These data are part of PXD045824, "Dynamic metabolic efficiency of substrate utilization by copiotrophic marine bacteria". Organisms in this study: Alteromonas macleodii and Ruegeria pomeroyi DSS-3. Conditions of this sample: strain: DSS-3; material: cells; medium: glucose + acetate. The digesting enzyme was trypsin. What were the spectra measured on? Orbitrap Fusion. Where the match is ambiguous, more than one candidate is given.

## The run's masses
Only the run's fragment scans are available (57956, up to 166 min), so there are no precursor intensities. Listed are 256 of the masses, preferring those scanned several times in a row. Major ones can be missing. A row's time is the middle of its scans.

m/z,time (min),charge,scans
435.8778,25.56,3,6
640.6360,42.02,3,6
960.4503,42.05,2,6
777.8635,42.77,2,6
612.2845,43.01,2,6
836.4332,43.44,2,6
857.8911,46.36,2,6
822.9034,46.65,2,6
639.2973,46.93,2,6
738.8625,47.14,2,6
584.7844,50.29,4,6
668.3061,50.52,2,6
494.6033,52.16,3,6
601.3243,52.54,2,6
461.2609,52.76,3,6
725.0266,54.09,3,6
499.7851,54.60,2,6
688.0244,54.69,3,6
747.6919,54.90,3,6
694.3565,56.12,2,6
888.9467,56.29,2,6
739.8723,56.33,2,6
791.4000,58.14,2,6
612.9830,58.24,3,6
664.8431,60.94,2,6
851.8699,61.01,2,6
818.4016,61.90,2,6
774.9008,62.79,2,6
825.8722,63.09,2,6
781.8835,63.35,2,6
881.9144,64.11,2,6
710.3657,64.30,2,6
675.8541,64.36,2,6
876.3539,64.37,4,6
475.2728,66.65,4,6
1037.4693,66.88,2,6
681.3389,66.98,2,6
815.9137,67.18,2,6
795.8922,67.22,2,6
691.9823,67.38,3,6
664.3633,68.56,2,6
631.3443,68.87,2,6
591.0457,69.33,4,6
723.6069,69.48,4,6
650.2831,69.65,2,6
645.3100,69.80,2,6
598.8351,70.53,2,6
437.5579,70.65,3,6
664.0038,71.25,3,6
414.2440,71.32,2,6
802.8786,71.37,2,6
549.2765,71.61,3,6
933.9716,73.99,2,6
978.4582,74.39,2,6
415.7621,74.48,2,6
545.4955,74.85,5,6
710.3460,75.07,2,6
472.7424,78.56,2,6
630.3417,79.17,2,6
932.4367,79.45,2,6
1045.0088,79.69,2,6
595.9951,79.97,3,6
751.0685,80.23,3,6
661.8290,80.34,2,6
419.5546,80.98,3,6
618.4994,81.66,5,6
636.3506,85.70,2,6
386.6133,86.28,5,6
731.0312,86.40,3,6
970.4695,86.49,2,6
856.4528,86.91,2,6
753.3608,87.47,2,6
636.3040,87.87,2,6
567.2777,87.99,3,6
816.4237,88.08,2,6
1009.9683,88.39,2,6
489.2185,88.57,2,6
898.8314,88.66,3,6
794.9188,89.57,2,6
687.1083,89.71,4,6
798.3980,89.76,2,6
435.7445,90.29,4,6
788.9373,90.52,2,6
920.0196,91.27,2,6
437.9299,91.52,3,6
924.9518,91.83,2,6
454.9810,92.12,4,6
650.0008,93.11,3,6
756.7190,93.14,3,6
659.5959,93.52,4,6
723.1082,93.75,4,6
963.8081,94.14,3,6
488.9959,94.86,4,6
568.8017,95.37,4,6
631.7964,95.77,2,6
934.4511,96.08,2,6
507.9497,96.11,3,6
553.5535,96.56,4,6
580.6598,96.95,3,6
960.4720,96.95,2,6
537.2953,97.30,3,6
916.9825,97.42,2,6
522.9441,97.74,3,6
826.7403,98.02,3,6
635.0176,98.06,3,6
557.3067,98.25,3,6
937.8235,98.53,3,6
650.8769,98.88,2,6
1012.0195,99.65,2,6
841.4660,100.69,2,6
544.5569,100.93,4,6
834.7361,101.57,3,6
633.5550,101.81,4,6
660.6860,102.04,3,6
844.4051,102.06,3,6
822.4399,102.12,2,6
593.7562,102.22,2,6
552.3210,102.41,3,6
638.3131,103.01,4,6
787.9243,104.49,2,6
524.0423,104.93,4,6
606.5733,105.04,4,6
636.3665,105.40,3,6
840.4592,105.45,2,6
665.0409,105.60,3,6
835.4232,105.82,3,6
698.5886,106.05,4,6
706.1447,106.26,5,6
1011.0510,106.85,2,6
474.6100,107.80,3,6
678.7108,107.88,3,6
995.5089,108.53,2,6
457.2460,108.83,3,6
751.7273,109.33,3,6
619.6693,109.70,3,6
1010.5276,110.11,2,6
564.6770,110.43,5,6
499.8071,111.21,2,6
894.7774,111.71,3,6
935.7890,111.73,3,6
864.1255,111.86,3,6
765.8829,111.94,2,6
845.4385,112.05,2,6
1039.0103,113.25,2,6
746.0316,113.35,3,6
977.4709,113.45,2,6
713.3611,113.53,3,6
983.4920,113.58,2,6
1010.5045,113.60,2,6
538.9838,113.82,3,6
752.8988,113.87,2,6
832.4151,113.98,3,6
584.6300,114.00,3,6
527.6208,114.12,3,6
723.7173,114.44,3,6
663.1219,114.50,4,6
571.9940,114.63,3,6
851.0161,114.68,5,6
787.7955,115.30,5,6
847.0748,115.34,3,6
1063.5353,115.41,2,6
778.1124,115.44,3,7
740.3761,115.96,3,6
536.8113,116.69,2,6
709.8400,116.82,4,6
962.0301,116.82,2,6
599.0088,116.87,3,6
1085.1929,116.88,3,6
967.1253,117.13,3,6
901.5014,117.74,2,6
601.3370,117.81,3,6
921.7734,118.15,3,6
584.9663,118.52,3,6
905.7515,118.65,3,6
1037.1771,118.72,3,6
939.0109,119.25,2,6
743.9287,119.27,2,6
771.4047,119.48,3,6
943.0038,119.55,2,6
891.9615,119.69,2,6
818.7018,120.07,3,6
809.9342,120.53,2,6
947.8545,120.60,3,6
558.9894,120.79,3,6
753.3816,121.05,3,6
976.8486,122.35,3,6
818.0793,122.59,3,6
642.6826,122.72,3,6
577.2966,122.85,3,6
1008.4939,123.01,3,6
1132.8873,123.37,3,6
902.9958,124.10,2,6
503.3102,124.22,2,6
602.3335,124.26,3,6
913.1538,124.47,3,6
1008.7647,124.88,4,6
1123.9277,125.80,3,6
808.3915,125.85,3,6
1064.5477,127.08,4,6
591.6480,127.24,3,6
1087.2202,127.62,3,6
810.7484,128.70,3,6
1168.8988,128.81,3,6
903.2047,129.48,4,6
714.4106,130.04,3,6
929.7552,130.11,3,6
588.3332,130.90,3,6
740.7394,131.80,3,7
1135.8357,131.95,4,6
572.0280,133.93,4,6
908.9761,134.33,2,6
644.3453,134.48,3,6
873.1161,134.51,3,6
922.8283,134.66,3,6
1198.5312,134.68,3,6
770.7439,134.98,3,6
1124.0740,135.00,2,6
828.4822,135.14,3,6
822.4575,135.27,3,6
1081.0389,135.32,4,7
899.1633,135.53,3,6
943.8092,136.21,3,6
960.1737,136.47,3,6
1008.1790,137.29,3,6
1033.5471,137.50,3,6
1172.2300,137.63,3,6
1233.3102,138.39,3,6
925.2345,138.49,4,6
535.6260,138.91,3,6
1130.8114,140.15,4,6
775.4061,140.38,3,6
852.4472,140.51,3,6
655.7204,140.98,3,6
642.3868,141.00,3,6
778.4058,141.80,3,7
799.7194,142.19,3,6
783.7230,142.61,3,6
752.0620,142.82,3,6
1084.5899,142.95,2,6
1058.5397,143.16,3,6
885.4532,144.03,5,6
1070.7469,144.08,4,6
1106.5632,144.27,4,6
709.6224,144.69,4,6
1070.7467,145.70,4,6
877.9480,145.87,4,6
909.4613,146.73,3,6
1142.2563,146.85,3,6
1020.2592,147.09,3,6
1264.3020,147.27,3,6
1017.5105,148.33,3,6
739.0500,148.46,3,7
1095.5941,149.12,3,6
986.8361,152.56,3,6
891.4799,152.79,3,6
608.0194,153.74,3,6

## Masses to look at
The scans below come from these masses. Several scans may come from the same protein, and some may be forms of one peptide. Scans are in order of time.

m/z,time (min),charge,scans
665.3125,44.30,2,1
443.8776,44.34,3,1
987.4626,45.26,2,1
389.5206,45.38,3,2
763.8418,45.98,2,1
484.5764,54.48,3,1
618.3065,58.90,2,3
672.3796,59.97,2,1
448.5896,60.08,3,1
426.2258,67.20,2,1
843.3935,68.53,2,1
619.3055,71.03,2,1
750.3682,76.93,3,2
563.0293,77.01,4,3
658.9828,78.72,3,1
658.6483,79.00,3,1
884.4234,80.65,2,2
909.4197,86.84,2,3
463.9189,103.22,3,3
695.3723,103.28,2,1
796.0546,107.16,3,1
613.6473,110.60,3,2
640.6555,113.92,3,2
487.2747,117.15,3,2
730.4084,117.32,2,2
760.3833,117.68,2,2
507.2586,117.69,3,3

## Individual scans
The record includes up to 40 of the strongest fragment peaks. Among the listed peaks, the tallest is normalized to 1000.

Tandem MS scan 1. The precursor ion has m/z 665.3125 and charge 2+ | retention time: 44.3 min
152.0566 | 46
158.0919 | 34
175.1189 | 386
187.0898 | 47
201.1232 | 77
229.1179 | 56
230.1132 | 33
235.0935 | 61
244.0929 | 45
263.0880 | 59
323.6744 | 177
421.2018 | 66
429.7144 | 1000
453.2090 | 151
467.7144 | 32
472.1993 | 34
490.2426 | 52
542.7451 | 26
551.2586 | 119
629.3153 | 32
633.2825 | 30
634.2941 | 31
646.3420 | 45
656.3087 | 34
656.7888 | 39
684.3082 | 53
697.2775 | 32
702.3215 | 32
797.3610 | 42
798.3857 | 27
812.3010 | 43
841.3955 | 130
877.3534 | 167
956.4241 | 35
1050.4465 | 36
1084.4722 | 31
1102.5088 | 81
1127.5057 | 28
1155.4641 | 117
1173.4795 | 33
Call: VEQDPDRWER (99%)
Peak annotations:
158.0919,y1-NH3
175.1189,y1
201.1232,a2
229.1179,b2
244.0929,internal QD
421.2018,y6-NH3++
429.7144,y6++
472.1993,b4
490.2426,y3
542.7451,y8-NH3++
551.2586,y8++
629.3153,y4-NH3
646.3420,y4
656.3087,prec-H2O++
684.3082,internal PDRWE
841.3955,y6-NH3
956.4241,y7-NH3
1084.4722,y8-NH3

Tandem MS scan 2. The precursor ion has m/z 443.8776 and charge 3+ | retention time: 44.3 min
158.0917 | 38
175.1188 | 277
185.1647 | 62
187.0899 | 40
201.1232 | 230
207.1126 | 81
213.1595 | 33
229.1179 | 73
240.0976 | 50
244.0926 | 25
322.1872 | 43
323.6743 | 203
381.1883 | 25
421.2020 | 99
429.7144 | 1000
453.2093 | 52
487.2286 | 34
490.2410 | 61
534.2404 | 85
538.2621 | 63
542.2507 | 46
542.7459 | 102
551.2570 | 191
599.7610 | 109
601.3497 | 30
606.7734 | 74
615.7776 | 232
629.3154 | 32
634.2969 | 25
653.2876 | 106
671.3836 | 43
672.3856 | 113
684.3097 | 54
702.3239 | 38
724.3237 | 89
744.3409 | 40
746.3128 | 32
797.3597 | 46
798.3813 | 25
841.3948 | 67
Same neutral mass as scan 1, at another charge and at about the same time. Recurring here: that scan's b2, y1, y3, y6++ and y8++.
Call: VEQDPDRWER (99%)
Peak annotations:
158.0917,y1-NH3
175.1188,y1
201.1232,a2
229.1179,b2
244.0926,internal QD
323.6743,y4++
381.1883,y5++
421.2020,y6-NH3++
429.7144,y6++
487.2286,y7++
490.2410,y3
542.2507,y8-H2O++
542.7459,y8-NH3++
551.2570,y8++
606.7734,y9-H2O++
615.7776,y9++
629.3154,y4-NH3
684.3097,internal PDRWE
744.3409,y5-NH3
841.3948,y6-NH3

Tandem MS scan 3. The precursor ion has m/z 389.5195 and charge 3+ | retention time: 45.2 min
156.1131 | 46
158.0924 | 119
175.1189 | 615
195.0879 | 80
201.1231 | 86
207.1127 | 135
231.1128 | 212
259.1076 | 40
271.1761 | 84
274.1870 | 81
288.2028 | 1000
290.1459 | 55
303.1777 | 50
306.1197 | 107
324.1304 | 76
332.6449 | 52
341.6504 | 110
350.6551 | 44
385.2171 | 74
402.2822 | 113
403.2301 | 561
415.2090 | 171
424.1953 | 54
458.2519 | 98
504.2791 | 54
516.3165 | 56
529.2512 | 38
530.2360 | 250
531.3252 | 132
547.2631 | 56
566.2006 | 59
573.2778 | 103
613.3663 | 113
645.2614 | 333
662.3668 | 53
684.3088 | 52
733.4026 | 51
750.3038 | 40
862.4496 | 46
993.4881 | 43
Call: EFRDDTDLR (99%)
Peak annotations:
158.0924,y1-NH3
175.1189,y1
259.1076,b2-H2O
271.1761,y2-NH3
288.2028,y2
385.2171,y3-H2O
403.2301,y3
415.2090,b3-H2O
504.2791,y4
530.2360,b4-H2O
645.2614,b5-H2O
Looks chimeric with: AYEGHMEAMEVRK [z=4] - y3 402.2822, y4 531.3252, y5 662.3668, y6 733.4026, y7 862.4496, y8 993.4881

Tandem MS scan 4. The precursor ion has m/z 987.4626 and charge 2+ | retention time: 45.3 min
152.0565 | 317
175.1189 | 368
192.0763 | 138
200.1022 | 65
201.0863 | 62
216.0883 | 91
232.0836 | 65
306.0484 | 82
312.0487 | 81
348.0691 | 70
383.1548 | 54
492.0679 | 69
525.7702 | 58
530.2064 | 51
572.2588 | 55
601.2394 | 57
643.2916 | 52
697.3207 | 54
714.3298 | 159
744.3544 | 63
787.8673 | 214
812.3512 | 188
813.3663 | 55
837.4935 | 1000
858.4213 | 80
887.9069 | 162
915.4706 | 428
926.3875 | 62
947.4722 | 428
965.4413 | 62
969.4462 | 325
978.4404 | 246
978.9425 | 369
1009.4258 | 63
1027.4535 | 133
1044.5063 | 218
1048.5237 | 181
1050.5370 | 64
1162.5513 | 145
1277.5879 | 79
Call: QADGTPIDQTVEDSWRR (85%)
Peak annotations:
175.1189,y1
200.1022,b2
887.9069,y15++
947.4722,y7
978.9425,prec-NH3++
1027.4535,b10
1048.5237,y8

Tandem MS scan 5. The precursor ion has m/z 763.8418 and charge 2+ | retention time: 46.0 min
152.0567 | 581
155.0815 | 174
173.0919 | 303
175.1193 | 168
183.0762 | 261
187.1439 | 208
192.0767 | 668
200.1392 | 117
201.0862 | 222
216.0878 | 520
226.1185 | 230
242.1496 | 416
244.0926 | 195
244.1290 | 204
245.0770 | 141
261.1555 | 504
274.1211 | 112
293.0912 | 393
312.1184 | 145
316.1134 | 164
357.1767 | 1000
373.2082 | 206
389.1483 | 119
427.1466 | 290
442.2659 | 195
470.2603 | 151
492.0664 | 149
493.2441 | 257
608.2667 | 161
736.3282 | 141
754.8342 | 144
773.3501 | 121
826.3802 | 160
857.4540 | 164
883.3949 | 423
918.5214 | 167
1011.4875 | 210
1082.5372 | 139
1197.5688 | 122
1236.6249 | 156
Call: EAEDAKFQDTMNK (99%)
Peak annotations:
173.0919,a2
183.0762,b2-H2O
201.0862,b2
244.1290,y2-NH3
261.1555,y2
312.1184,b3-H2O
316.1134,internal AED
427.1466,b4-H2O
493.2441,y4
608.2667,y5
736.3282,y6
754.8342,prec-H2O++
773.3501,b7-H2O
883.3949,y7
1011.4875,y8
1082.5372,y9
1197.5688,y10

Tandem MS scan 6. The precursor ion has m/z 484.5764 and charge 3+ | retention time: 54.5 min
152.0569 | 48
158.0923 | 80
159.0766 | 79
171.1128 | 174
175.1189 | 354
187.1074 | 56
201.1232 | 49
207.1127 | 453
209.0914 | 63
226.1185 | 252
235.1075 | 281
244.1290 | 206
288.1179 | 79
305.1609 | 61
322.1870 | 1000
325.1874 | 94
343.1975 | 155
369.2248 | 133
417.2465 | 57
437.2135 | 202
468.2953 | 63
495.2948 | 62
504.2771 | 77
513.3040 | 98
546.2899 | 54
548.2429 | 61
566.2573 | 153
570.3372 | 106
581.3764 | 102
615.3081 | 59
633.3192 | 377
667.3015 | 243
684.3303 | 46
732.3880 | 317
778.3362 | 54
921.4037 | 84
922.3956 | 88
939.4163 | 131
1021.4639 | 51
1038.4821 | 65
Call: GLDKVSGQTEDFR (99%)
Peak annotations:
158.0923,y1-NH3
171.1128,b2
175.1189,y1
187.1074,internal VS
244.1290,internal DK
305.1609,y2-NH3
322.1870,y2
343.1975,internal DKV
437.2135,y3
495.2948,b5-H2O
513.3040,b5
548.2429,y4-H2O
566.2573,y4
667.3015,y5
778.3362,y6-NH3
921.4037,y8-H2O
922.3956,y8-NH3
939.4163,y8
1021.4639,y9-NH3
1038.4821,y9
Looks chimeric with: AYVSELER [z=2] - b2 235.1075, y3 417.2465, y4 546.2899, y5 633.3192, y6 732.3880

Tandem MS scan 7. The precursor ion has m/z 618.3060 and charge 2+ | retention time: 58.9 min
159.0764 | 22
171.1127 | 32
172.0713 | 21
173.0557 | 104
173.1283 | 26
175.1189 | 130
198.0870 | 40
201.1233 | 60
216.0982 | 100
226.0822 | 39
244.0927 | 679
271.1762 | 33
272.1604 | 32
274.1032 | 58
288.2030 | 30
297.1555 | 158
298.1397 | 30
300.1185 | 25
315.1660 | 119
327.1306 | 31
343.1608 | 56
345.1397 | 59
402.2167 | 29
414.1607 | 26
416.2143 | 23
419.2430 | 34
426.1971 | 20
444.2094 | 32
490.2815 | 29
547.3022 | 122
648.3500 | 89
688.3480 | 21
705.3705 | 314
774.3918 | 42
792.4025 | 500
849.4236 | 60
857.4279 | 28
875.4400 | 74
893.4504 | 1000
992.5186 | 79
Call: GDAVTSGTGAMLR (99%)
Peak annotations:
159.0764,internal GT
171.1127,internal AV
173.0557,b2
173.1283,internal VT-CO
175.1189,y1
201.1233,internal VT
216.0982,a3
226.0822,b3-H2O
244.0927,b3
271.1762,y2-NH3
272.1604,internal AVT
288.2030,y2
315.1660,a4
343.1608,b4
402.2167,y3-NH3
416.2143,a5
419.2430,y3
426.1971,b5-H2O
444.2094,b5
490.2815,y4
547.3022,y5
648.3500,y6
688.3480,y7-NH3
705.3705,y7
774.3918,y8-H2O
792.4025,y8
875.4400,y9-H2O
893.4504,y9
992.5186,y10

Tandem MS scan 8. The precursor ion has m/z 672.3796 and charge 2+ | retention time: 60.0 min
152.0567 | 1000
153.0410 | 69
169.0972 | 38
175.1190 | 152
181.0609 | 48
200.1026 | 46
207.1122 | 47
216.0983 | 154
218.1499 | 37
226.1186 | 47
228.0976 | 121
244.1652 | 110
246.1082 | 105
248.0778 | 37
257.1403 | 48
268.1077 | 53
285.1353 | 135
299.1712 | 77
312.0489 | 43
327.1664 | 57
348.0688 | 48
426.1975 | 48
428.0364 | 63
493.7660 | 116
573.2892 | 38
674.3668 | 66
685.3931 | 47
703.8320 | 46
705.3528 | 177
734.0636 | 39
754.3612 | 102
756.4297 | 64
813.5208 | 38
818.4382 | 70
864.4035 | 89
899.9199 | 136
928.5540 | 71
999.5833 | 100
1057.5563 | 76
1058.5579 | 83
Call: SGTVADAASVKLPK (90%)
Peak annotations:
228.0976,b3-H2O
244.1652,y2
246.1082,b3
327.1664,b4-H2O
813.5208,y8
928.5540,y9
999.5833,y10

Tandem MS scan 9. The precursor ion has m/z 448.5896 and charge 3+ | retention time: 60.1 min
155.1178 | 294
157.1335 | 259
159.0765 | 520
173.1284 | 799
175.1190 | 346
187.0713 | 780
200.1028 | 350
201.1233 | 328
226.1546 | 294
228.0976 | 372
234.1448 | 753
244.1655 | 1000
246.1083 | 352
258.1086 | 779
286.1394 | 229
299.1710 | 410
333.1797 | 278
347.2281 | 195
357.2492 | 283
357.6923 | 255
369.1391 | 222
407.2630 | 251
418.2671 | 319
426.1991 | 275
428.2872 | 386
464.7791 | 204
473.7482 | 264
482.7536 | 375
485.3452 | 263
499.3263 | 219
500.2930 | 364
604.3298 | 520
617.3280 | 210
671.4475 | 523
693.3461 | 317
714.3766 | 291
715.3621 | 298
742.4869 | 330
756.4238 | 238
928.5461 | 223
Same neutral mass as scan 8, in a different charge state and at about the same time. The peaks in common include scan 8's b3, y2 and y9.
Call: SGTVADAASVKLPK (99%)
Peak annotations:
226.1546,y2-H2O
228.0976,b3-H2O
244.1655,y2
246.1083,b3
258.1086,internal ADA
286.1394,internal VAD
357.2492,y3
407.2630,y8++
428.2872,internal SVKL
464.7791,y9++
485.3452,y4
500.2930,y10++
671.4475,y6
742.4869,y7
928.5461,y9
Looks chimeric with: FAHHSLLTGPQGEALSK [z=4] - y2 234.1448, y3 347.2281, y4 418.2671, y6 604.3298, b6 693.3461

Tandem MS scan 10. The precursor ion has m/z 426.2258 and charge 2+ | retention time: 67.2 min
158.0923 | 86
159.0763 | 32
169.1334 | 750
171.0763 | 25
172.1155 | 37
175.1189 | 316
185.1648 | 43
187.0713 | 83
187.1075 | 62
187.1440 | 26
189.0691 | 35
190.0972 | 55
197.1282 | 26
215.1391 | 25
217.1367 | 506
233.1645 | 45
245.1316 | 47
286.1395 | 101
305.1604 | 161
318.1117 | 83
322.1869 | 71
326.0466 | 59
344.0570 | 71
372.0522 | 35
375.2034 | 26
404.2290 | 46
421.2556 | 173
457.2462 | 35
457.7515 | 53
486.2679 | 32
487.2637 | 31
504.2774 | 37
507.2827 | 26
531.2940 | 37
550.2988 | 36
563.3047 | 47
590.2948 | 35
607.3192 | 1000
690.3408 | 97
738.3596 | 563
Call: IMGEVFR (99%)
Peak annotations:
158.0923,y1-NH3
159.0763,internal GE-CO
175.1189,y1
187.0713,internal GE
189.0691,internal MG
217.1367,a2
245.1316,b2
286.1395,internal GEV
305.1604,y2-NH3
318.1117,internal MGE
322.1869,y2
404.2290,y3-NH3
421.2556,y3
550.2988,y4
590.2948,y5-NH3
607.3192,y5
738.3596,y6

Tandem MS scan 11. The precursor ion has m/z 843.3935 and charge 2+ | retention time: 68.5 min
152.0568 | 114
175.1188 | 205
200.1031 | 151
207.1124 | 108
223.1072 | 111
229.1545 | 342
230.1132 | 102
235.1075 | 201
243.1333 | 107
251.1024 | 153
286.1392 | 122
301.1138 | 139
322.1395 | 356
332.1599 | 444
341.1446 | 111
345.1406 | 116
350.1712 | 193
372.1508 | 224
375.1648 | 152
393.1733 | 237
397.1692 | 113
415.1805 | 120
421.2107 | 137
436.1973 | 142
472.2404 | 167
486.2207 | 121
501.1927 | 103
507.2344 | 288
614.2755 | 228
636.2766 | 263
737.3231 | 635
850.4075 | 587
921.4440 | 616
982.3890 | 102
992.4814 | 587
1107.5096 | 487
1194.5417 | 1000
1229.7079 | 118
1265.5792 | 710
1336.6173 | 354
Call: VSYAASDAALTEAC(cam)TR (99%)
Peak annotations:
175.1188,y1
207.1124,internal YA-CO
223.1072,internal SY-CO
230.1132,internal AAS
235.1075,internal YA
251.1024,internal SY
322.1395,internal SYA
332.1599,b3-H2O
345.1406,internal AASD
350.1712,b3
421.2107,b4
436.1973,y3
507.2344,y4
636.2766,y5
737.3231,y6
850.4075,y7
921.4440,y8
992.4814,y9
1107.5096,y10
1194.5417,y11
1265.5792,y12
1336.6173,y13

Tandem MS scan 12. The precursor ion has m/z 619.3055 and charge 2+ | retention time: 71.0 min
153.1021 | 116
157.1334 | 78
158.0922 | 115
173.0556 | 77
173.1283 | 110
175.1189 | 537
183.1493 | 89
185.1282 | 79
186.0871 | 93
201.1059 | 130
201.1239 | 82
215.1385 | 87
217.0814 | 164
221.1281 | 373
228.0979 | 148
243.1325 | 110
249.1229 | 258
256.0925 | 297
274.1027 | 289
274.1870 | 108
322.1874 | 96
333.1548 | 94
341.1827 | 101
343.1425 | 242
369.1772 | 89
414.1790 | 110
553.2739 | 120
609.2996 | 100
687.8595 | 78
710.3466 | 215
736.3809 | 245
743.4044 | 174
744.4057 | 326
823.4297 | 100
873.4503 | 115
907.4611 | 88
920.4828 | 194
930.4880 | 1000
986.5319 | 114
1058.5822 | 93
Call: TDTPLTSAEFR (99%)
Peak annotations:
158.0922,y1-NH3
175.1189,y1
217.0814,b2
322.1874,y2
609.2996,y5
710.3466,y6
823.4297,y7
920.4828,y8

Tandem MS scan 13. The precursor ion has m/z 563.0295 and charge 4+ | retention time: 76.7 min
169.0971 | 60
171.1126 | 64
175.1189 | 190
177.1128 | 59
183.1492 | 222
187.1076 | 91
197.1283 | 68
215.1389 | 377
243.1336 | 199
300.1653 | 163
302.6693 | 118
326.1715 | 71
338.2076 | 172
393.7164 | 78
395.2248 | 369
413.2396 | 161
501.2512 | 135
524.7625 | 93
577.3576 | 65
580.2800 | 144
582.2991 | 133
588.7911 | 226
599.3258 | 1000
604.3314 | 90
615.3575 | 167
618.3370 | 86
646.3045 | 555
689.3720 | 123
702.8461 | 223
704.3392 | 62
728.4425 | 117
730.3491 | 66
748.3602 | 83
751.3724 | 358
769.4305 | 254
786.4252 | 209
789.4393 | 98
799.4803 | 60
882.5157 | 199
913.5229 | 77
Call: FKQADGTPIDQTVEDSWRR (90%)
Peak annotations:
175.1189,y1
302.6693,y4++
326.1715,internal PID
501.2512,y12+++
524.7625,y8++
580.2800,y9-NH3++
588.7911,y9++
604.3314,y4
646.3045,y10++
702.8461,y11++
730.3491,b7-H2O
748.3602,b7
751.3724,y12++
Looks chimeric with: EILGLPAAARN [z=2] - b2 243.1336, b4 413.2396, y6 599.3258, y8 769.4305, y9 882.5157

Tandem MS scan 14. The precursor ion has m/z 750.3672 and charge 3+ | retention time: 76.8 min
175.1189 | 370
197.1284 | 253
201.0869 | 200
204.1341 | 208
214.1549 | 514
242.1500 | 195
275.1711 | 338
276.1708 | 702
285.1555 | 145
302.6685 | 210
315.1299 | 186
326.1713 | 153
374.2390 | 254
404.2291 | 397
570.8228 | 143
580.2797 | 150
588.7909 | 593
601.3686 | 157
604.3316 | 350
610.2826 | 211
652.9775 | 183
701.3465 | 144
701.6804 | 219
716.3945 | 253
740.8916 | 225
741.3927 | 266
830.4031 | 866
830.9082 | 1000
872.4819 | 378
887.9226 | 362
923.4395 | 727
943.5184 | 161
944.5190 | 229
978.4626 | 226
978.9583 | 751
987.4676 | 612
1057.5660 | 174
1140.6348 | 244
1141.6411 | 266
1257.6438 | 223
Same neutral mass as scan 13, in a different charge state and at about the same time. Recurring here: scan 13's y1, y4, y4++ and y9++.
Call: FKQADGTPIDQTVEDSWRR (90%)
Peak annotations:
175.1189,y1
276.1708,b2
302.6685,y4++
315.1299,internal QAD
326.1713,internal PID
404.2291,b3
580.2797,y9-NH3++
588.7909,y9++
604.3316,y4
701.3465,y18+++
701.6804,y18+++ isotope
830.4031,y14++
830.9082,y14++ isotope
887.9226,y15++
923.4395,y16++
978.4626,y17-H2O++
978.9583,y17-NH3++
987.4676,y17++
Looks chimeric with: QIAENAGVDGAVVAGK [z=2] - y2 204.1341, b2 242.1500, y3 275.1711, y4 374.2390, y7 601.3686, y8 716.3945, y10 872.4819, y11 943.5184, y12 1057.5660, y14 1257.6438

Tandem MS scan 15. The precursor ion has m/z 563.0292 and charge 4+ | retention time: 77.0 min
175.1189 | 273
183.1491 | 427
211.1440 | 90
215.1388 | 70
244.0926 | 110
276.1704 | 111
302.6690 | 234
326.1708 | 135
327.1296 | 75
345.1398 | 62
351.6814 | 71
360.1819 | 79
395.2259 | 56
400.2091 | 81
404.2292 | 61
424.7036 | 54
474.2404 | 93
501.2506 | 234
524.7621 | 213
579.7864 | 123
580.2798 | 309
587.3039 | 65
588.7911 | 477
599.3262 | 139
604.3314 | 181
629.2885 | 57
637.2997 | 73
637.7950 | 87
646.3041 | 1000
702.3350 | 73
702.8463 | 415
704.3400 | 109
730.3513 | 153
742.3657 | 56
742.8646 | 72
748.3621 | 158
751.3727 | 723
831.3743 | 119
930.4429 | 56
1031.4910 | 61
The same precursor as scan 13 and at about the same time. Shared peaks include scan 13's y4, y4++, y8++, y9++, y10++, y11++, y12++ and y12+++.
Call: FKQADGTPIDQTVEDSWRR (99%)
Peak annotations:
175.1189,y1
183.1491,internal PI-CO
211.1440,internal PI
244.0926,internal DQ
276.1704,b2
302.6690,y4++
326.1708,internal PID
327.1296,internal DQT-H2O
345.1398,internal DQT
360.1819,y5++
404.2292,b3
424.7036,y6++
474.2404,y7++
501.2506,y12+++
524.7621,y8++
579.7864,y9-H2O++
580.2798,y9-NH3++
587.3039,y4-NH3
588.7911,y9++
604.3314,y4
637.2997,y10-H2O++
637.7950,y10-NH3++
646.3041,y10++
702.3350,y5-NH3
702.8463,y11++
730.3513,b7-H2O
742.3657,y12-H2O++
742.8646,y12-NH3++
748.3621,b7
751.3727,y12++
831.3743,y6-NH3
930.4429,y7-NH3
1031.4910,y8-NH3

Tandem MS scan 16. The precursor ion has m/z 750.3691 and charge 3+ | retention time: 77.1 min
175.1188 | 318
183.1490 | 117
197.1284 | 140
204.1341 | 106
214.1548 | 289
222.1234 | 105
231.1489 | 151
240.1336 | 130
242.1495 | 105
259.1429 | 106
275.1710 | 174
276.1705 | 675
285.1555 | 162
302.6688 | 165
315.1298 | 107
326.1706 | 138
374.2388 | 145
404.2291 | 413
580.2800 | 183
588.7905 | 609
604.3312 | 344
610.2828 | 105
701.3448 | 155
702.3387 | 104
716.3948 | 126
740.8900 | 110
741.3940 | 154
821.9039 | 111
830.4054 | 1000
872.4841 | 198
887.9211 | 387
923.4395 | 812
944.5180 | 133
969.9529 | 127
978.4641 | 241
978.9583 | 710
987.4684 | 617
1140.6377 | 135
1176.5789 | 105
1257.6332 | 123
Same neutral mass as scan 15, at another charge and at about the same time. Shared peaks include scan 15's b2, b3, y1, y4, y4++ and y9++.
Call: FKQADGTPIDQTVEDSWRR (90%)
Peak annotations:
175.1188,y1
259.1429,b2-NH3
276.1705,b2
302.6688,y4++
315.1298,internal QAD
326.1706,internal PID
404.2291,b3
580.2800,y9-NH3++
588.7905,y9++
604.3312,y4
701.3448,y18+++
830.4054,y14++
887.9211,y15++
923.4395,y16++
978.4641,y17-H2O++
978.9583,y17-NH3++
987.4684,y17++
1176.5789,y9
Looks chimeric with: QIAENAGVDGAVVAGK [z=2] - y2 204.1341, b2 242.1495, y3 275.1710, y4 374.2388, y8 716.3948, y10 872.4841

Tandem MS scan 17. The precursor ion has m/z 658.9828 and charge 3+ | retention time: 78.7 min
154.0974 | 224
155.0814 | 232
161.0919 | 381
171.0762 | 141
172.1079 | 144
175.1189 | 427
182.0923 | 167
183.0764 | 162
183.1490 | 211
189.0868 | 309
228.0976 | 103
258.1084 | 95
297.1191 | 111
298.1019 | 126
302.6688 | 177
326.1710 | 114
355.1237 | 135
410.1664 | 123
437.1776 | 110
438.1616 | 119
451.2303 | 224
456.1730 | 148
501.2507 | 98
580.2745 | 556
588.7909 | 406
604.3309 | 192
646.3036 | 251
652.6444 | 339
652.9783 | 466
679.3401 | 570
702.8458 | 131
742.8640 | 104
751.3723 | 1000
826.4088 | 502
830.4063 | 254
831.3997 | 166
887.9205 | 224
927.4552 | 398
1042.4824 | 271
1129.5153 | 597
Call: QADGTPIDQTVEDSWRR selected as M+1 (99%)
Peak annotations:
172.1079,a2
175.1189,y1
182.0923,b2-H2O
183.0764,b2-NH3
297.1191,b3-H2O
298.1019,b3-NH3
302.6688,y4++
326.1710,internal PID
355.1237,b4-NH3
456.1730,b5-NH3
580.2745,y9-NH3++
588.7909,y9++
604.3309,y4
646.3036,y10++
652.6444,prec-H2O+++
652.9783,prec-NH3+++
702.8458,y11++
742.8640,y12-NH3++
751.3723,y12++
830.4063,y14++
887.9205,y15++

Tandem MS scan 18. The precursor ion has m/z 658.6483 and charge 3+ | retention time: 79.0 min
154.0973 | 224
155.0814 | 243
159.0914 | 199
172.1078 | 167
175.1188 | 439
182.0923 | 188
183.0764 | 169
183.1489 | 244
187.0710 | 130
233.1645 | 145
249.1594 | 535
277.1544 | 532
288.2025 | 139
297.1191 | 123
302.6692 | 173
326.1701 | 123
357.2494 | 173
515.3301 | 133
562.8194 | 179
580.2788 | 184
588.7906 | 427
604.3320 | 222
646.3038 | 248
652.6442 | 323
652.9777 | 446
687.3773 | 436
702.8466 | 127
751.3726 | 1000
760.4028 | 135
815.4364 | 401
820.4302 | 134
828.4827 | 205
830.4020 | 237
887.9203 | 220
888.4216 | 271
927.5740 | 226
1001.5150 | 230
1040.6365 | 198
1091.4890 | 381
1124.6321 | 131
Relative to scan 14, this peptide measures about 275.16 Da lighter. Recurring here: scan 14's y1, y4, y4++, y9++, y14++ and y15++.
Call: QADGTPIDQTVEDSWRR (99%)
Peak annotations:
159.0914,Imm-W
172.1078,a2
175.1188,y1
182.0923,b2-H2O
183.0764,b2-NH3
187.0710,internal AD
297.1191,b3-H2O
302.6692,y4++
326.1701,internal PID
580.2788,y9-NH3++
588.7906,y9++
604.3320,y4
646.3038,y10++
652.6442,prec-H2O+++
652.9777,prec-NH3+++
702.8466,y11++
751.3726,y12++
830.4020,y14++
887.9203,y15++
888.4216,y15++ isotope

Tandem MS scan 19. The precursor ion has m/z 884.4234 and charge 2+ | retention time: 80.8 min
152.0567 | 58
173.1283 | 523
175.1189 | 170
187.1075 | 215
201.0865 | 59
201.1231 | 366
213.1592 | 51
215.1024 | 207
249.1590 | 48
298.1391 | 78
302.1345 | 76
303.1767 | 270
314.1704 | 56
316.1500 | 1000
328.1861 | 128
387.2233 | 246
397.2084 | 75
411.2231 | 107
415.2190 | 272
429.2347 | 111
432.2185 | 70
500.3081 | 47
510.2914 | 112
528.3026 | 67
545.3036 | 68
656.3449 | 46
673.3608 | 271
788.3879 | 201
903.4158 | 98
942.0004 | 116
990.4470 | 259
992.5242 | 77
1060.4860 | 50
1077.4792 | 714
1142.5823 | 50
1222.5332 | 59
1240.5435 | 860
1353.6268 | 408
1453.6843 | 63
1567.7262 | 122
Call: TVDVLYSSDDQLEGAR (99%)
Peak annotations:
173.1283,a2
175.1189,y1
187.1075,internal VD-CO
201.1231,b2
213.1592,internal VL
215.1024,internal VD
298.1391,b3-H2O
303.1767,y3
314.1704,internal VDV
316.1500,b3
328.1861,internal DVL
387.2233,a4
397.2084,b4-H2O
415.2190,b4
432.2185,y4
500.3081,a5
510.2914,b5-H2O
528.3026,b5
545.3036,y5
673.3608,y6
788.3879,y7
903.4158,y8
990.4470,y9
1077.4792,y10
1222.5332,y11-H2O
1240.5435,y11
1353.6268,y12
1567.7262,y14

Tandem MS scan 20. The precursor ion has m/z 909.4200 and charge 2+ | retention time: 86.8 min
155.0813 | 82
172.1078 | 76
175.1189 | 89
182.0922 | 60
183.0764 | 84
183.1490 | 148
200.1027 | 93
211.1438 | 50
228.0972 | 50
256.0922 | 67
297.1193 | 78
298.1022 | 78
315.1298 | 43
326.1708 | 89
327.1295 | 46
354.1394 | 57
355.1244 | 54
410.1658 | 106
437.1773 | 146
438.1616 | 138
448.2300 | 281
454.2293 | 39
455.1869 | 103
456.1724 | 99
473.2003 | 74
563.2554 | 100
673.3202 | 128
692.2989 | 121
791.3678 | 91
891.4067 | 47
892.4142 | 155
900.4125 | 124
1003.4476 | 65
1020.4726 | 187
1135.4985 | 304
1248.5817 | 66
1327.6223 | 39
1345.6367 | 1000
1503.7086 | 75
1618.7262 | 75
Against scan 18, the neutral mass is about 156.10 Da lighter. The peaks in common include that scan's y1. Moved by the same mass, divided by the ion's charge: scan 18's y4 to 448.2300 (y3 here), y12++ to 673.3202 (y11++ here).
Call: QADGTPIDQTVEDSWR (99%)
Peak annotations:
172.1078,a2
175.1189,y1
182.0922,b2-H2O
183.0764,b2-NH3
183.1490,internal PI-CO
200.1027,b2
211.1438,internal PI
297.1193,b3-H2O
298.1022,b3-NH3
315.1298,b3
326.1708,internal PID
354.1394,b4-H2O
355.1244,b4-NH3
448.2300,y3
454.2293,internal PIDQ
455.1869,b5-H2O
456.1724,b5-NH3
473.2003,b5
563.2554,y4
673.3202,y11++
692.2989,y5
791.3678,y6
892.4142,y7
900.4125,prec-H2O++
1003.4476,y8-NH3
1020.4726,y8
1135.4985,y9
1248.5817,y10
1327.6223,y11-H2O
1345.6367,y11
1503.7086,y13
1618.7262,y14

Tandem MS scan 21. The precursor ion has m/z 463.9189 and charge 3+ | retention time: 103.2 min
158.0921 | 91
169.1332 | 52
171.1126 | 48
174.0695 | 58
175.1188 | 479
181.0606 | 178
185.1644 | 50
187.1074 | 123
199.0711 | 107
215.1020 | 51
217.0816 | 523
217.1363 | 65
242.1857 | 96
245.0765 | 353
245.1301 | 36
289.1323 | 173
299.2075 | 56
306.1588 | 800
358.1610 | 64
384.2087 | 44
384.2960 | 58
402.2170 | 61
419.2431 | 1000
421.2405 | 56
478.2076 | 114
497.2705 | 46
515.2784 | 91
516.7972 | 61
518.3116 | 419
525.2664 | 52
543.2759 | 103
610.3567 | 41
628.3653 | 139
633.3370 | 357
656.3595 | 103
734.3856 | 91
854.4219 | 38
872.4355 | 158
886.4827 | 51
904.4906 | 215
Call: DELKGLTDVLMR (99%)
Peak annotations:
158.0921,y1-NH3
171.1126,internal GL
175.1188,y1
187.1074,internal DV-CO
215.1020,internal DV
217.0816,a2
217.1363,internal LM-CO
242.1857,internal LK
245.0765,b2
245.1301,internal LM
289.1323,y2-NH3
299.2075,internal LKG
306.1588,y2
358.1610,b3
402.2170,y3-NH3
419.2431,y3
515.2784,a5
516.7972,y9++
518.3116,y4
525.2664,b5-H2O
543.2759,b5
628.3653,a6
633.3370,y5
656.3595,b6
734.3856,y6
854.4219,b8-H2O
872.4355,b8
886.4827,y8-H2O
904.4906,y8

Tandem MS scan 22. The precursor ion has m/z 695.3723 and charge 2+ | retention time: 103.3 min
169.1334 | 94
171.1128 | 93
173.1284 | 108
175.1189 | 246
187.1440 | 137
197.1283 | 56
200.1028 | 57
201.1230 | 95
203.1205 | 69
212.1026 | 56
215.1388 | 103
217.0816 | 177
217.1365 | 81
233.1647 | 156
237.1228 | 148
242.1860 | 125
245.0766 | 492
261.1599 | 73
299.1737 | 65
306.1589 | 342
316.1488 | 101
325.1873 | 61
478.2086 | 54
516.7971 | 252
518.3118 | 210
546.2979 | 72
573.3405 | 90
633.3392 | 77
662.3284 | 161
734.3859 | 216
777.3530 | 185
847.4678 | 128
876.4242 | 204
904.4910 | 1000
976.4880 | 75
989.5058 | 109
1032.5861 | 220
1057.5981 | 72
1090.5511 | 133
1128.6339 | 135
Same neutral mass as scan 21, at another charge and at about the same time. Shared peaks include that scan's b2, y1, y2, y4, y5, y6, y8 and y9++.
Call: DELKGLTDVLMR (99%)
Peak annotations:
175.1189,y1
187.1440,internal LT-CO
197.1283,internal LT-H2O
215.1388,internal LT
217.0816,a2
242.1860,internal LK
245.0766,b2
306.1589,y2
316.1488,internal TDV
516.7971,y9++
518.3118,y4
573.3405,y10++
633.3392,y5
734.3859,y6
847.4678,y7
904.4910,y8
1032.5861,y9
1128.6339,y10-NH3
Looks chimeric with: VAQTLVDALGDMR [z=2] - b2 171.1128, b3 299.1737, y4 478.2086, y6 662.3284, y7 777.3530, y8 876.4242, y9 989.5058, y10 1090.5511

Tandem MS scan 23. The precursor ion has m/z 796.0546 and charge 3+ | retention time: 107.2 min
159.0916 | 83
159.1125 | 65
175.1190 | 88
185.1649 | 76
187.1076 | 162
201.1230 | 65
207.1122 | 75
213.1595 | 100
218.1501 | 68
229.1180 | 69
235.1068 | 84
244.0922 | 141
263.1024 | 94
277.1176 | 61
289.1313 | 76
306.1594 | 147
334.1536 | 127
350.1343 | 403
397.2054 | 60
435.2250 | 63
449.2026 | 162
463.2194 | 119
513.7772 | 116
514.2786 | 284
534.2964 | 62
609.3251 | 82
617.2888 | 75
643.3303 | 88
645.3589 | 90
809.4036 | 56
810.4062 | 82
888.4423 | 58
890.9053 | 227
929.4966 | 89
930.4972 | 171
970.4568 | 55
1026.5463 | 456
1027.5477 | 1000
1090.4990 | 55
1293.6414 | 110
Call: WFIFNSPSNPTGAGYSRDELK (60%)
Peak annotations:
159.0916,Imm-W
306.1594,a2
334.1536,b2
643.3303,y5-NH3
970.4568,y18++
1293.6414,y12

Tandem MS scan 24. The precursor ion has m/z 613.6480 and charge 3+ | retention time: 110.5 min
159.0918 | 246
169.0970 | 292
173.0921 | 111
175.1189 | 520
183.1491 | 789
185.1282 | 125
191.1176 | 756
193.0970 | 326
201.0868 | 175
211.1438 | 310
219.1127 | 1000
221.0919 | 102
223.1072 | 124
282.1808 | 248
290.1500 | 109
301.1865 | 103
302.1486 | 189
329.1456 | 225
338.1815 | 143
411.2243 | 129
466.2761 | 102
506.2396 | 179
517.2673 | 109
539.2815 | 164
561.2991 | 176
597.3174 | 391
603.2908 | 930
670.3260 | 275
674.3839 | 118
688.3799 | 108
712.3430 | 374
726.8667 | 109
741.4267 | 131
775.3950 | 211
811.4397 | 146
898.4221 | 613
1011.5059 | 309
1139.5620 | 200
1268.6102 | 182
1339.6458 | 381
Call: FAAPIAEQIWDMKYR (99%)
Peak annotations:
159.0918,Imm-W
169.0970,internal AP
173.0921,internal AE-CO
175.1189,y1
183.1491,internal PI-CO
185.1282,internal IA
191.1176,a2
201.0868,internal AE
211.1438,internal PI
219.1127,b2
282.1808,internal API
290.1500,b3
329.1456,internal AEQ
338.1815,y2
411.2243,internal PIAE
466.2761,y3
517.2673,y12+++
539.2815,internal PIAEQ
597.3174,y4
670.3260,y10++
712.3430,y5
726.8667,y11++
775.3950,y12++
898.4221,y6
1011.5059,y7
1139.5620,y8
1268.6102,y9
1339.6458,y10

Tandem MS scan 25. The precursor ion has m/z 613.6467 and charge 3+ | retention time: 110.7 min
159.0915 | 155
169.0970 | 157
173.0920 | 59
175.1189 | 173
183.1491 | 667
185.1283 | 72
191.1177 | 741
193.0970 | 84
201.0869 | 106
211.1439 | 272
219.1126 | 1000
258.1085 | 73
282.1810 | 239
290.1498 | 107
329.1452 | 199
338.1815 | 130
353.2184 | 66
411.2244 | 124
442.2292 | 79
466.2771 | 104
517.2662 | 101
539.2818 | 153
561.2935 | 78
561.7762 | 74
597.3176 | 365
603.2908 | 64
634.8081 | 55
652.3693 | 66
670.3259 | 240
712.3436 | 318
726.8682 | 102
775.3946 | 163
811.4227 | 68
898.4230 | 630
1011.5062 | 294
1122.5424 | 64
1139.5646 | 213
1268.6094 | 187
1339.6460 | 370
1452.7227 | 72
The same precursor as scan 24 and at about the same time. Shared peaks include that scan's y7, y8, y9, y10, y10++, y11++, y12++ and y12+++.
Call: FAAPIAEQIWDMKYR (99%)
Peak annotations:
159.0915,Imm-W
169.0970,internal AP
173.0920,internal AE-CO
175.1189,y1
183.1491,internal PI-CO
185.1283,internal IA
191.1177,a2
201.0869,internal AE
211.1439,internal PI
219.1126,b2
258.1085,internal EQ
282.1810,internal API
290.1498,b3
329.1452,internal AEQ
338.1815,y2
353.2184,internal AAPI
411.2244,internal PIAE
442.2292,internal IAEQ
466.2771,y3
517.2662,y12+++
539.2818,internal PIAEQ
561.7762,y8-NH3++
597.3176,y4
634.8081,y9++
652.3693,internal PIAEQI
670.3259,y10++
712.3436,y5
726.8682,y11++
775.3946,y12++
898.4230,y6
1011.5062,y7
1122.5424,y8-NH3
1139.5646,y8
1268.6094,y9
1339.6460,y10
1452.7227,y11

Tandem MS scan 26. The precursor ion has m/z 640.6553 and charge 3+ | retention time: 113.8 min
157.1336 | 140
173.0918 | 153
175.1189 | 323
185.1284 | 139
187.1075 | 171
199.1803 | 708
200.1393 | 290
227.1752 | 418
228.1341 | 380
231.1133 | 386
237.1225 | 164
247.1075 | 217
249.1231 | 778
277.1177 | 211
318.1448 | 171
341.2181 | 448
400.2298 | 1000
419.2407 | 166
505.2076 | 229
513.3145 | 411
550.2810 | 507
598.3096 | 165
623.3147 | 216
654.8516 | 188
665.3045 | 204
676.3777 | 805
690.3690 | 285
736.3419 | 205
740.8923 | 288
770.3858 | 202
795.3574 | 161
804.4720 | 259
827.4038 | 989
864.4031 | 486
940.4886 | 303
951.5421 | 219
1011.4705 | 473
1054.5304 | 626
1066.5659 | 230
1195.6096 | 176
Call: EFYTALEDFKYLPAGR (99%)
Peak annotations:
157.1336,internal AL-CO
173.0918,internal TA
175.1189,y1
185.1284,internal AL
249.1231,a2
277.1177,b2
400.2298,y4
513.3145,y5
598.3096,y10++
654.8516,y11++
676.3777,y6
690.3690,y12++
740.8923,y13++
804.4720,y7
951.5421,y8
1066.5659,y9
1195.6096,y10
Looks chimeric with: ILNLGFTEAFR [z=2] - b2 227.1752, b3 341.2181, y5 623.3147, y6 770.3858, y7 827.4038, y8 940.4886, y9 1054.5304

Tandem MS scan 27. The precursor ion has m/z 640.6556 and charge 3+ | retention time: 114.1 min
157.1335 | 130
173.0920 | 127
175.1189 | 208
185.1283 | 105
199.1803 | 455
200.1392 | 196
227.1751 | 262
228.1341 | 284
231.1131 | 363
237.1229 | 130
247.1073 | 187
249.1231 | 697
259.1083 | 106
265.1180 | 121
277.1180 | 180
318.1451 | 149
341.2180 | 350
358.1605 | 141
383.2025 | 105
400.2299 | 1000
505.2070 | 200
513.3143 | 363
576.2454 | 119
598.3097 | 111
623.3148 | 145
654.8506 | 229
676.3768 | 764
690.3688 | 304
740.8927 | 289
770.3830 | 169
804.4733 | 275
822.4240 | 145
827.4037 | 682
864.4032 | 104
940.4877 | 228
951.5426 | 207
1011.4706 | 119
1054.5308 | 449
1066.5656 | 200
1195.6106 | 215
Same precursor as scan 26 and at about the same time. Shared peaks include that scan's y7, y8, y9, y10, y10++, y11++, y12++ and y13++.
Call: EFYTALEDFKYLPAGR (99%)
Peak annotations:
157.1335,internal AL-CO
173.0920,internal TA
175.1189,y1
185.1283,internal AL
237.1229,internal YT-CO
247.1073,internal YT-H2O
249.1231,a2
259.1083,b2-H2O
265.1180,internal YT
277.1180,b2
358.1605,internal LED
383.2025,y4-NH3
400.2299,y4
513.3143,y5
598.3097,y10++
654.8506,y11++
676.3768,y6
690.3688,y12++
740.8927,y13++
804.4733,y7
822.4240,y14++
951.5426,y8
1066.5656,y9
1195.6106,y10
Looks chimeric with: ILNLGFTEAFR [z=2] - b2 227.1751, b3 341.2180, y5 623.3148, y6 770.3830, y7 827.4037, y8 940.4877, y9 1054.5308

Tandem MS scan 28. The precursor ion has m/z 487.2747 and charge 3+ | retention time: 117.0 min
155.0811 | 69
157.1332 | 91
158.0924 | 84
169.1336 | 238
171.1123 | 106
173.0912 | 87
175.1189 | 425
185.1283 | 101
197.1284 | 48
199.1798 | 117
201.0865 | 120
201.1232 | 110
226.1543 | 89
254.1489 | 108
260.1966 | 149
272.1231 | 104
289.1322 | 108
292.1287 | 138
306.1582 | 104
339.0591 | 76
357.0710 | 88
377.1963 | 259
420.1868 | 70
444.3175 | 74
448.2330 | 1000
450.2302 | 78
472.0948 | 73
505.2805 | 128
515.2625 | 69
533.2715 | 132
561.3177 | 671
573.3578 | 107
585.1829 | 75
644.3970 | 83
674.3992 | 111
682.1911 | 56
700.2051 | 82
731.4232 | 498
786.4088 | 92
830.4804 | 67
Call: IGYAAGPVGLIAAMR (99%)
Peak annotations:
155.0811,internal GP
157.1332,internal IA-CO
158.0924,y1-NH3
169.1336,internal PV-CO
171.1123,b2
175.1189,y1
185.1283,internal IA
197.1284,internal PV
254.1489,internal GPV
289.1322,y2-NH3
292.1287,internal GYA
306.1582,y2
377.1963,y3
448.2330,y4
515.2625,b6-H2O
533.2715,b6
561.3177,y5
674.3992,y6
731.4232,y7
786.4088,b9

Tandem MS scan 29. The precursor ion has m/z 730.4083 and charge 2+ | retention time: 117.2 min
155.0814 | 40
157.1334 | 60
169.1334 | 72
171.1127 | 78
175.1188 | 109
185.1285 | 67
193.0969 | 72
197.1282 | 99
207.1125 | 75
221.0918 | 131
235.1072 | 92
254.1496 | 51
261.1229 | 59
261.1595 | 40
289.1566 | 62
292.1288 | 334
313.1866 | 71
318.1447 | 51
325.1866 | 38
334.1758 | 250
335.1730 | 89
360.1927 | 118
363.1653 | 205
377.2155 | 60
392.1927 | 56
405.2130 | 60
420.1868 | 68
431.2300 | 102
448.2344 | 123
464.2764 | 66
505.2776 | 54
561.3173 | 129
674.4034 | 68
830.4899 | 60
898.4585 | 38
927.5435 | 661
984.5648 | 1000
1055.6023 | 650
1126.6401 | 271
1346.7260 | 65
Same neutral mass as scan 28, in a different charge state and at about the same time. The peaks in common include that scan's b2, y1, y4, y5 and y6.
Call: IGYAAGPVGLIAAMR (99%)
Peak annotations:
155.0814,internal GP
157.1334,internal IA-CO
169.1334,internal PV-CO
171.1127,b2
175.1188,y1
185.1285,internal IA
193.0969,internal GY-CO
197.1282,internal PV
207.1125,internal YA-CO
221.0918,internal GY
235.1072,internal YA
254.1496,internal GPV
292.1288,internal GYA
325.1866,internal AGPV
334.1758,b3
363.1653,internal GYAA
377.2155,a4
405.2130,b4
448.2344,y4
464.2764,y9++
561.3173,y5
674.4034,y6
830.4899,y8
927.5435,y9
984.5648,y10
1055.6023,y11
1126.6401,y12
1346.7260,y14

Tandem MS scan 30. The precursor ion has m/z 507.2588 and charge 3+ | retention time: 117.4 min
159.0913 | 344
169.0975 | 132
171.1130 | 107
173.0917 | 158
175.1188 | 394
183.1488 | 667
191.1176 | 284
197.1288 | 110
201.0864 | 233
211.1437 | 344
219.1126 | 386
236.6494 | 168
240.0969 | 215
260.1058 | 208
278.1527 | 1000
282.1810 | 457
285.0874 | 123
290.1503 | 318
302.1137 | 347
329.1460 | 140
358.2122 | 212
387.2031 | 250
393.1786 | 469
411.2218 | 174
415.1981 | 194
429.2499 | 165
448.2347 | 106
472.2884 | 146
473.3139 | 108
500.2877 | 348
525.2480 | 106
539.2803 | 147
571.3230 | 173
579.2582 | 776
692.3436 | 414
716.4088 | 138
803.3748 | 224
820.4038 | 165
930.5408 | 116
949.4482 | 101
Against scan 25, the neutral mass is about 319.16 Da lighter. The peaks in common include scan 25's b2 and b3. Shifted by that mass: scan 25's y4 to 278.1527 (y2 here), y5 to 393.1786 (y3 here), y6 to 579.2582 (y4 here), y7 to 692.3436 (y5 here), y8 to 820.4038 (y6 here).
Call: FAAPIAEQIWDMK (99%)
Peak annotations:
159.0913,Imm-W
169.0975,internal AP
173.0917,internal AE-CO
183.1488,internal PI-CO
191.1176,a2
201.0864,internal AE
211.1437,internal PI
219.1126,b2
278.1527,y2
282.1810,internal API
290.1503,b3
302.1137,internal WD
329.1460,internal AEQ
387.2031,b4
393.1786,y3
411.2218,internal PIAE
415.1981,internal IWD
472.2884,a5
500.2877,b5
539.2803,internal PIAEQ
571.3230,b6
579.2582,y4
692.3436,y5
803.3748,y6-NH3
820.4038,y6
949.4482,y7

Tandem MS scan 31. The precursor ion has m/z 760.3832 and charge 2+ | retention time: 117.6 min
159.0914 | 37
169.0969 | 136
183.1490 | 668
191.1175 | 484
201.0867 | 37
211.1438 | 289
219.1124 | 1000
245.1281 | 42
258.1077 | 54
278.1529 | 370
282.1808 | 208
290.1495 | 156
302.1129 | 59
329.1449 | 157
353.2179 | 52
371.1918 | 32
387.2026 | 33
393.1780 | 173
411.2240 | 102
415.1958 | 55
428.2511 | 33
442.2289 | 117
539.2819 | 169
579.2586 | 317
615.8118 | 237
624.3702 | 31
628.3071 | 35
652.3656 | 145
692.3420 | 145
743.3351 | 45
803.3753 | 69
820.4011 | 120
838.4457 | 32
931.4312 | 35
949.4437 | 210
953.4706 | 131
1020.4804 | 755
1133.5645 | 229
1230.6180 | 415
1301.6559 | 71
Same neutral mass as scan 30, in a different charge state and at about the same time. Recurring here: that scan's b3, b4, y2, y3, y4, y5, y6 and y7.
Call: FAAPIAEQIWDMK (99%)
Peak annotations:
159.0914,Imm-W
169.0969,internal AP
183.1490,internal PI-CO
191.1175,a2
201.0867,internal AE
211.1438,internal PI
219.1124,b2
258.1077,internal EQ
278.1529,y2
282.1808,internal API
290.1495,b3
302.1129,internal WD
329.1449,internal AEQ
353.2179,internal AAPI
371.1918,internal EQI
387.2026,b4
393.1780,y3
411.2240,internal PIAE
415.1958,internal IWD
442.2289,internal IAEQ
539.2819,internal PIAEQ
579.2586,y4
615.8118,y10++
652.3656,internal PIAEQI
692.3420,y5
803.3753,y6-NH3
820.4011,y6
931.4312,y7-H2O
949.4437,y7
1020.4804,y8
1133.5645,y9
1230.6180,y10
1301.6559,y11

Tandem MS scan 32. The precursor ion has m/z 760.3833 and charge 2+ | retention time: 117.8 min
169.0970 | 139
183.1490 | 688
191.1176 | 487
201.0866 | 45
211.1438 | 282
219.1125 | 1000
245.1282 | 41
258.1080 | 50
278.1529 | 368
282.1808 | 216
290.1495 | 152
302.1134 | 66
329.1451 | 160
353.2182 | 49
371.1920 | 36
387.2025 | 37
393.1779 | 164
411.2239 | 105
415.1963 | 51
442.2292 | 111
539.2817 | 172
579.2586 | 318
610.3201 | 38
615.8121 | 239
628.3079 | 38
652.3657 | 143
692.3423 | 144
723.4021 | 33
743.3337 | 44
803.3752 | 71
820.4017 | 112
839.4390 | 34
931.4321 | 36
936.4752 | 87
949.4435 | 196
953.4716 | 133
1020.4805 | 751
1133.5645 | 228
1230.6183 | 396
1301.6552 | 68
The same precursor as scan 31 and at about the same time. Recurring here: scan 31's y5, y6, y7, y8, y9, y10, y10++ and y11.
Call: FAAPIAEQIWDMK (99%)
Peak annotations:
169.0970,internal AP
183.1490,internal PI-CO
191.1176,a2
201.0866,internal AE
211.1438,internal PI
219.1125,b2
258.1080,internal EQ
278.1529,y2
282.1808,internal API
290.1495,b3
302.1134,internal WD
329.1451,internal AEQ
353.2182,internal AAPI
371.1920,internal EQI
387.2025,b4
393.1779,y3
411.2239,internal PIAE
415.1963,internal IWD
442.2292,internal IAEQ
539.2817,internal PIAEQ
579.2586,y4
615.8121,y10++
652.3657,internal PIAEQI
692.3423,y5
803.3752,y6-NH3
820.4017,y6
931.4321,y7-H2O
949.4435,y7
1020.4805,y8
1133.5645,y9
1230.6183,y10
1301.6552,y11

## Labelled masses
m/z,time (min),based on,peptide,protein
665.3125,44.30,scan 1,VEQDPDRWER,Vitamin B12-dependent ribonucleotide reductase (Q5LNK9)
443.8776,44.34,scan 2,VEQDPDRWER,Vitamin B12-dependent ribonucleotide reductase (Q5LNK9)
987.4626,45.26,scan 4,QADGTPIDQTVEDSWRR,Vitamin B12-dependent ribonucleotide reductase (Q5LNK9)
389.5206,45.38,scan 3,EFRDDTDLR,caiD-2
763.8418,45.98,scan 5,EAEDAKFQDTMNK,caiD-2
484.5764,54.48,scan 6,GLDKVSGQTEDFR,DUF2155 domain-containing protein (Q5LUP5)
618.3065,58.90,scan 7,GDAVTSGTGAMLR,DUF2155 domain-containing protein (Q5LUP5)
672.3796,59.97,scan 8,SGTVADAASVKLPK,caiD-2
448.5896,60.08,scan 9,SGTVADAASVKLPK,caiD-2
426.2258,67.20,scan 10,IMGEVFR,caiD-2
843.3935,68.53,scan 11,VSYAASDAALTEAC(cam)TR,aspC-2
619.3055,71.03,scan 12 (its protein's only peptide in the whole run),TDTPLTSAEFR,D-isomer specific 2-hydroxyacid dehydrogenase family protein (Q5LT44) (rests on one peptide)
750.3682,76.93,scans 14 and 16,FKQADGTPIDQTVEDSWRR,Vitamin B12-dependent ribonucleotide reductase (Q5LNK9)
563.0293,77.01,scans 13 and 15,FKQADGTPIDQTVEDSWRR,Vitamin B12-dependent ribonucleotide reductase (Q5LNK9)
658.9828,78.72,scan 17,QADGTPIDQTVEDSWRR selected as M+1,Vitamin B12-dependent ribonucleotide reductase (Q5LNK9)
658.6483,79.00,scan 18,QADGTPIDQTVEDSWRR,Vitamin B12-dependent ribonucleotide reductase (Q5LNK9)
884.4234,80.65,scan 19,TVDVLYSSDDQLEGAR,caiD-2
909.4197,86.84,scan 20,QADGTPIDQTVEDSWR,Vitamin B12-dependent ribonucleotide reductase (Q5LNK9)
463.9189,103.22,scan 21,DELKGLTDVLMR,aspC-2
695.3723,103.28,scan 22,DELKGLTDVLMR,aspC-2
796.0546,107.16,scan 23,WFIFNSPSNPTGAGYSRDELK (uncertain),"aspC-2, if the peptide is right"
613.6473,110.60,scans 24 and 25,FAAPIAEQIWDMKYR,Vitamin B12-dependent ribonucleotide reductase (Q5LNK9)
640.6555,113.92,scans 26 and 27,EFYTALEDFKYLPAGR,Vitamin B12-dependent ribonucleotide reductase (Q5LNK9)
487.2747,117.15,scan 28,IGYAAGPVGLIAAMR,aspC-2
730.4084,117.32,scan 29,IGYAAGPVGLIAAMR,aspC-2
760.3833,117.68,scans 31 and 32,FAAPIAEQIWDMK,Vitamin B12-dependent ribonucleotide reductase (Q5LNK9)
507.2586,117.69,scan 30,FAAPIAEQIWDMK,Vitamin B12-dependent ribonucleotide reductase (Q5LNK9)

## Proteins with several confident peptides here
- Scans 1, 2, 4, 13, 14, 15, 16, 17, 18, 20, 24, 25, 26, 27, 30, 31 and 32: 7 peptides of Vitamin B12-dependent ribonucleotide reductase (SPO3194, Q5LNK9). These scans cover residues 4-37 and 45-70 of its 760 residues.
- Scans 3, 5, 8, 9, 10 and 19: 5 peptides of Carnitinyl-CoA dehydratase (caiD-2, Q5LKU4). These scans cover residues 34-49, 135-148, 213-225 and 233-248 of its 261 residues.
- Scans 6 and 7: 2 peptides of DUF2155 domain-containing protein (SPO1008, Q5LUP5). These scans cover residues 19-44 of its 119 residues.
- Scans 11, 21, 22, 28 and 29: 3 peptides of Aminotransferase (aspC-2, Q5LTZ6). These scans cover residues 184-195, 248-262 and 376-391 of its 400 residues. Scan 23 may belong here too.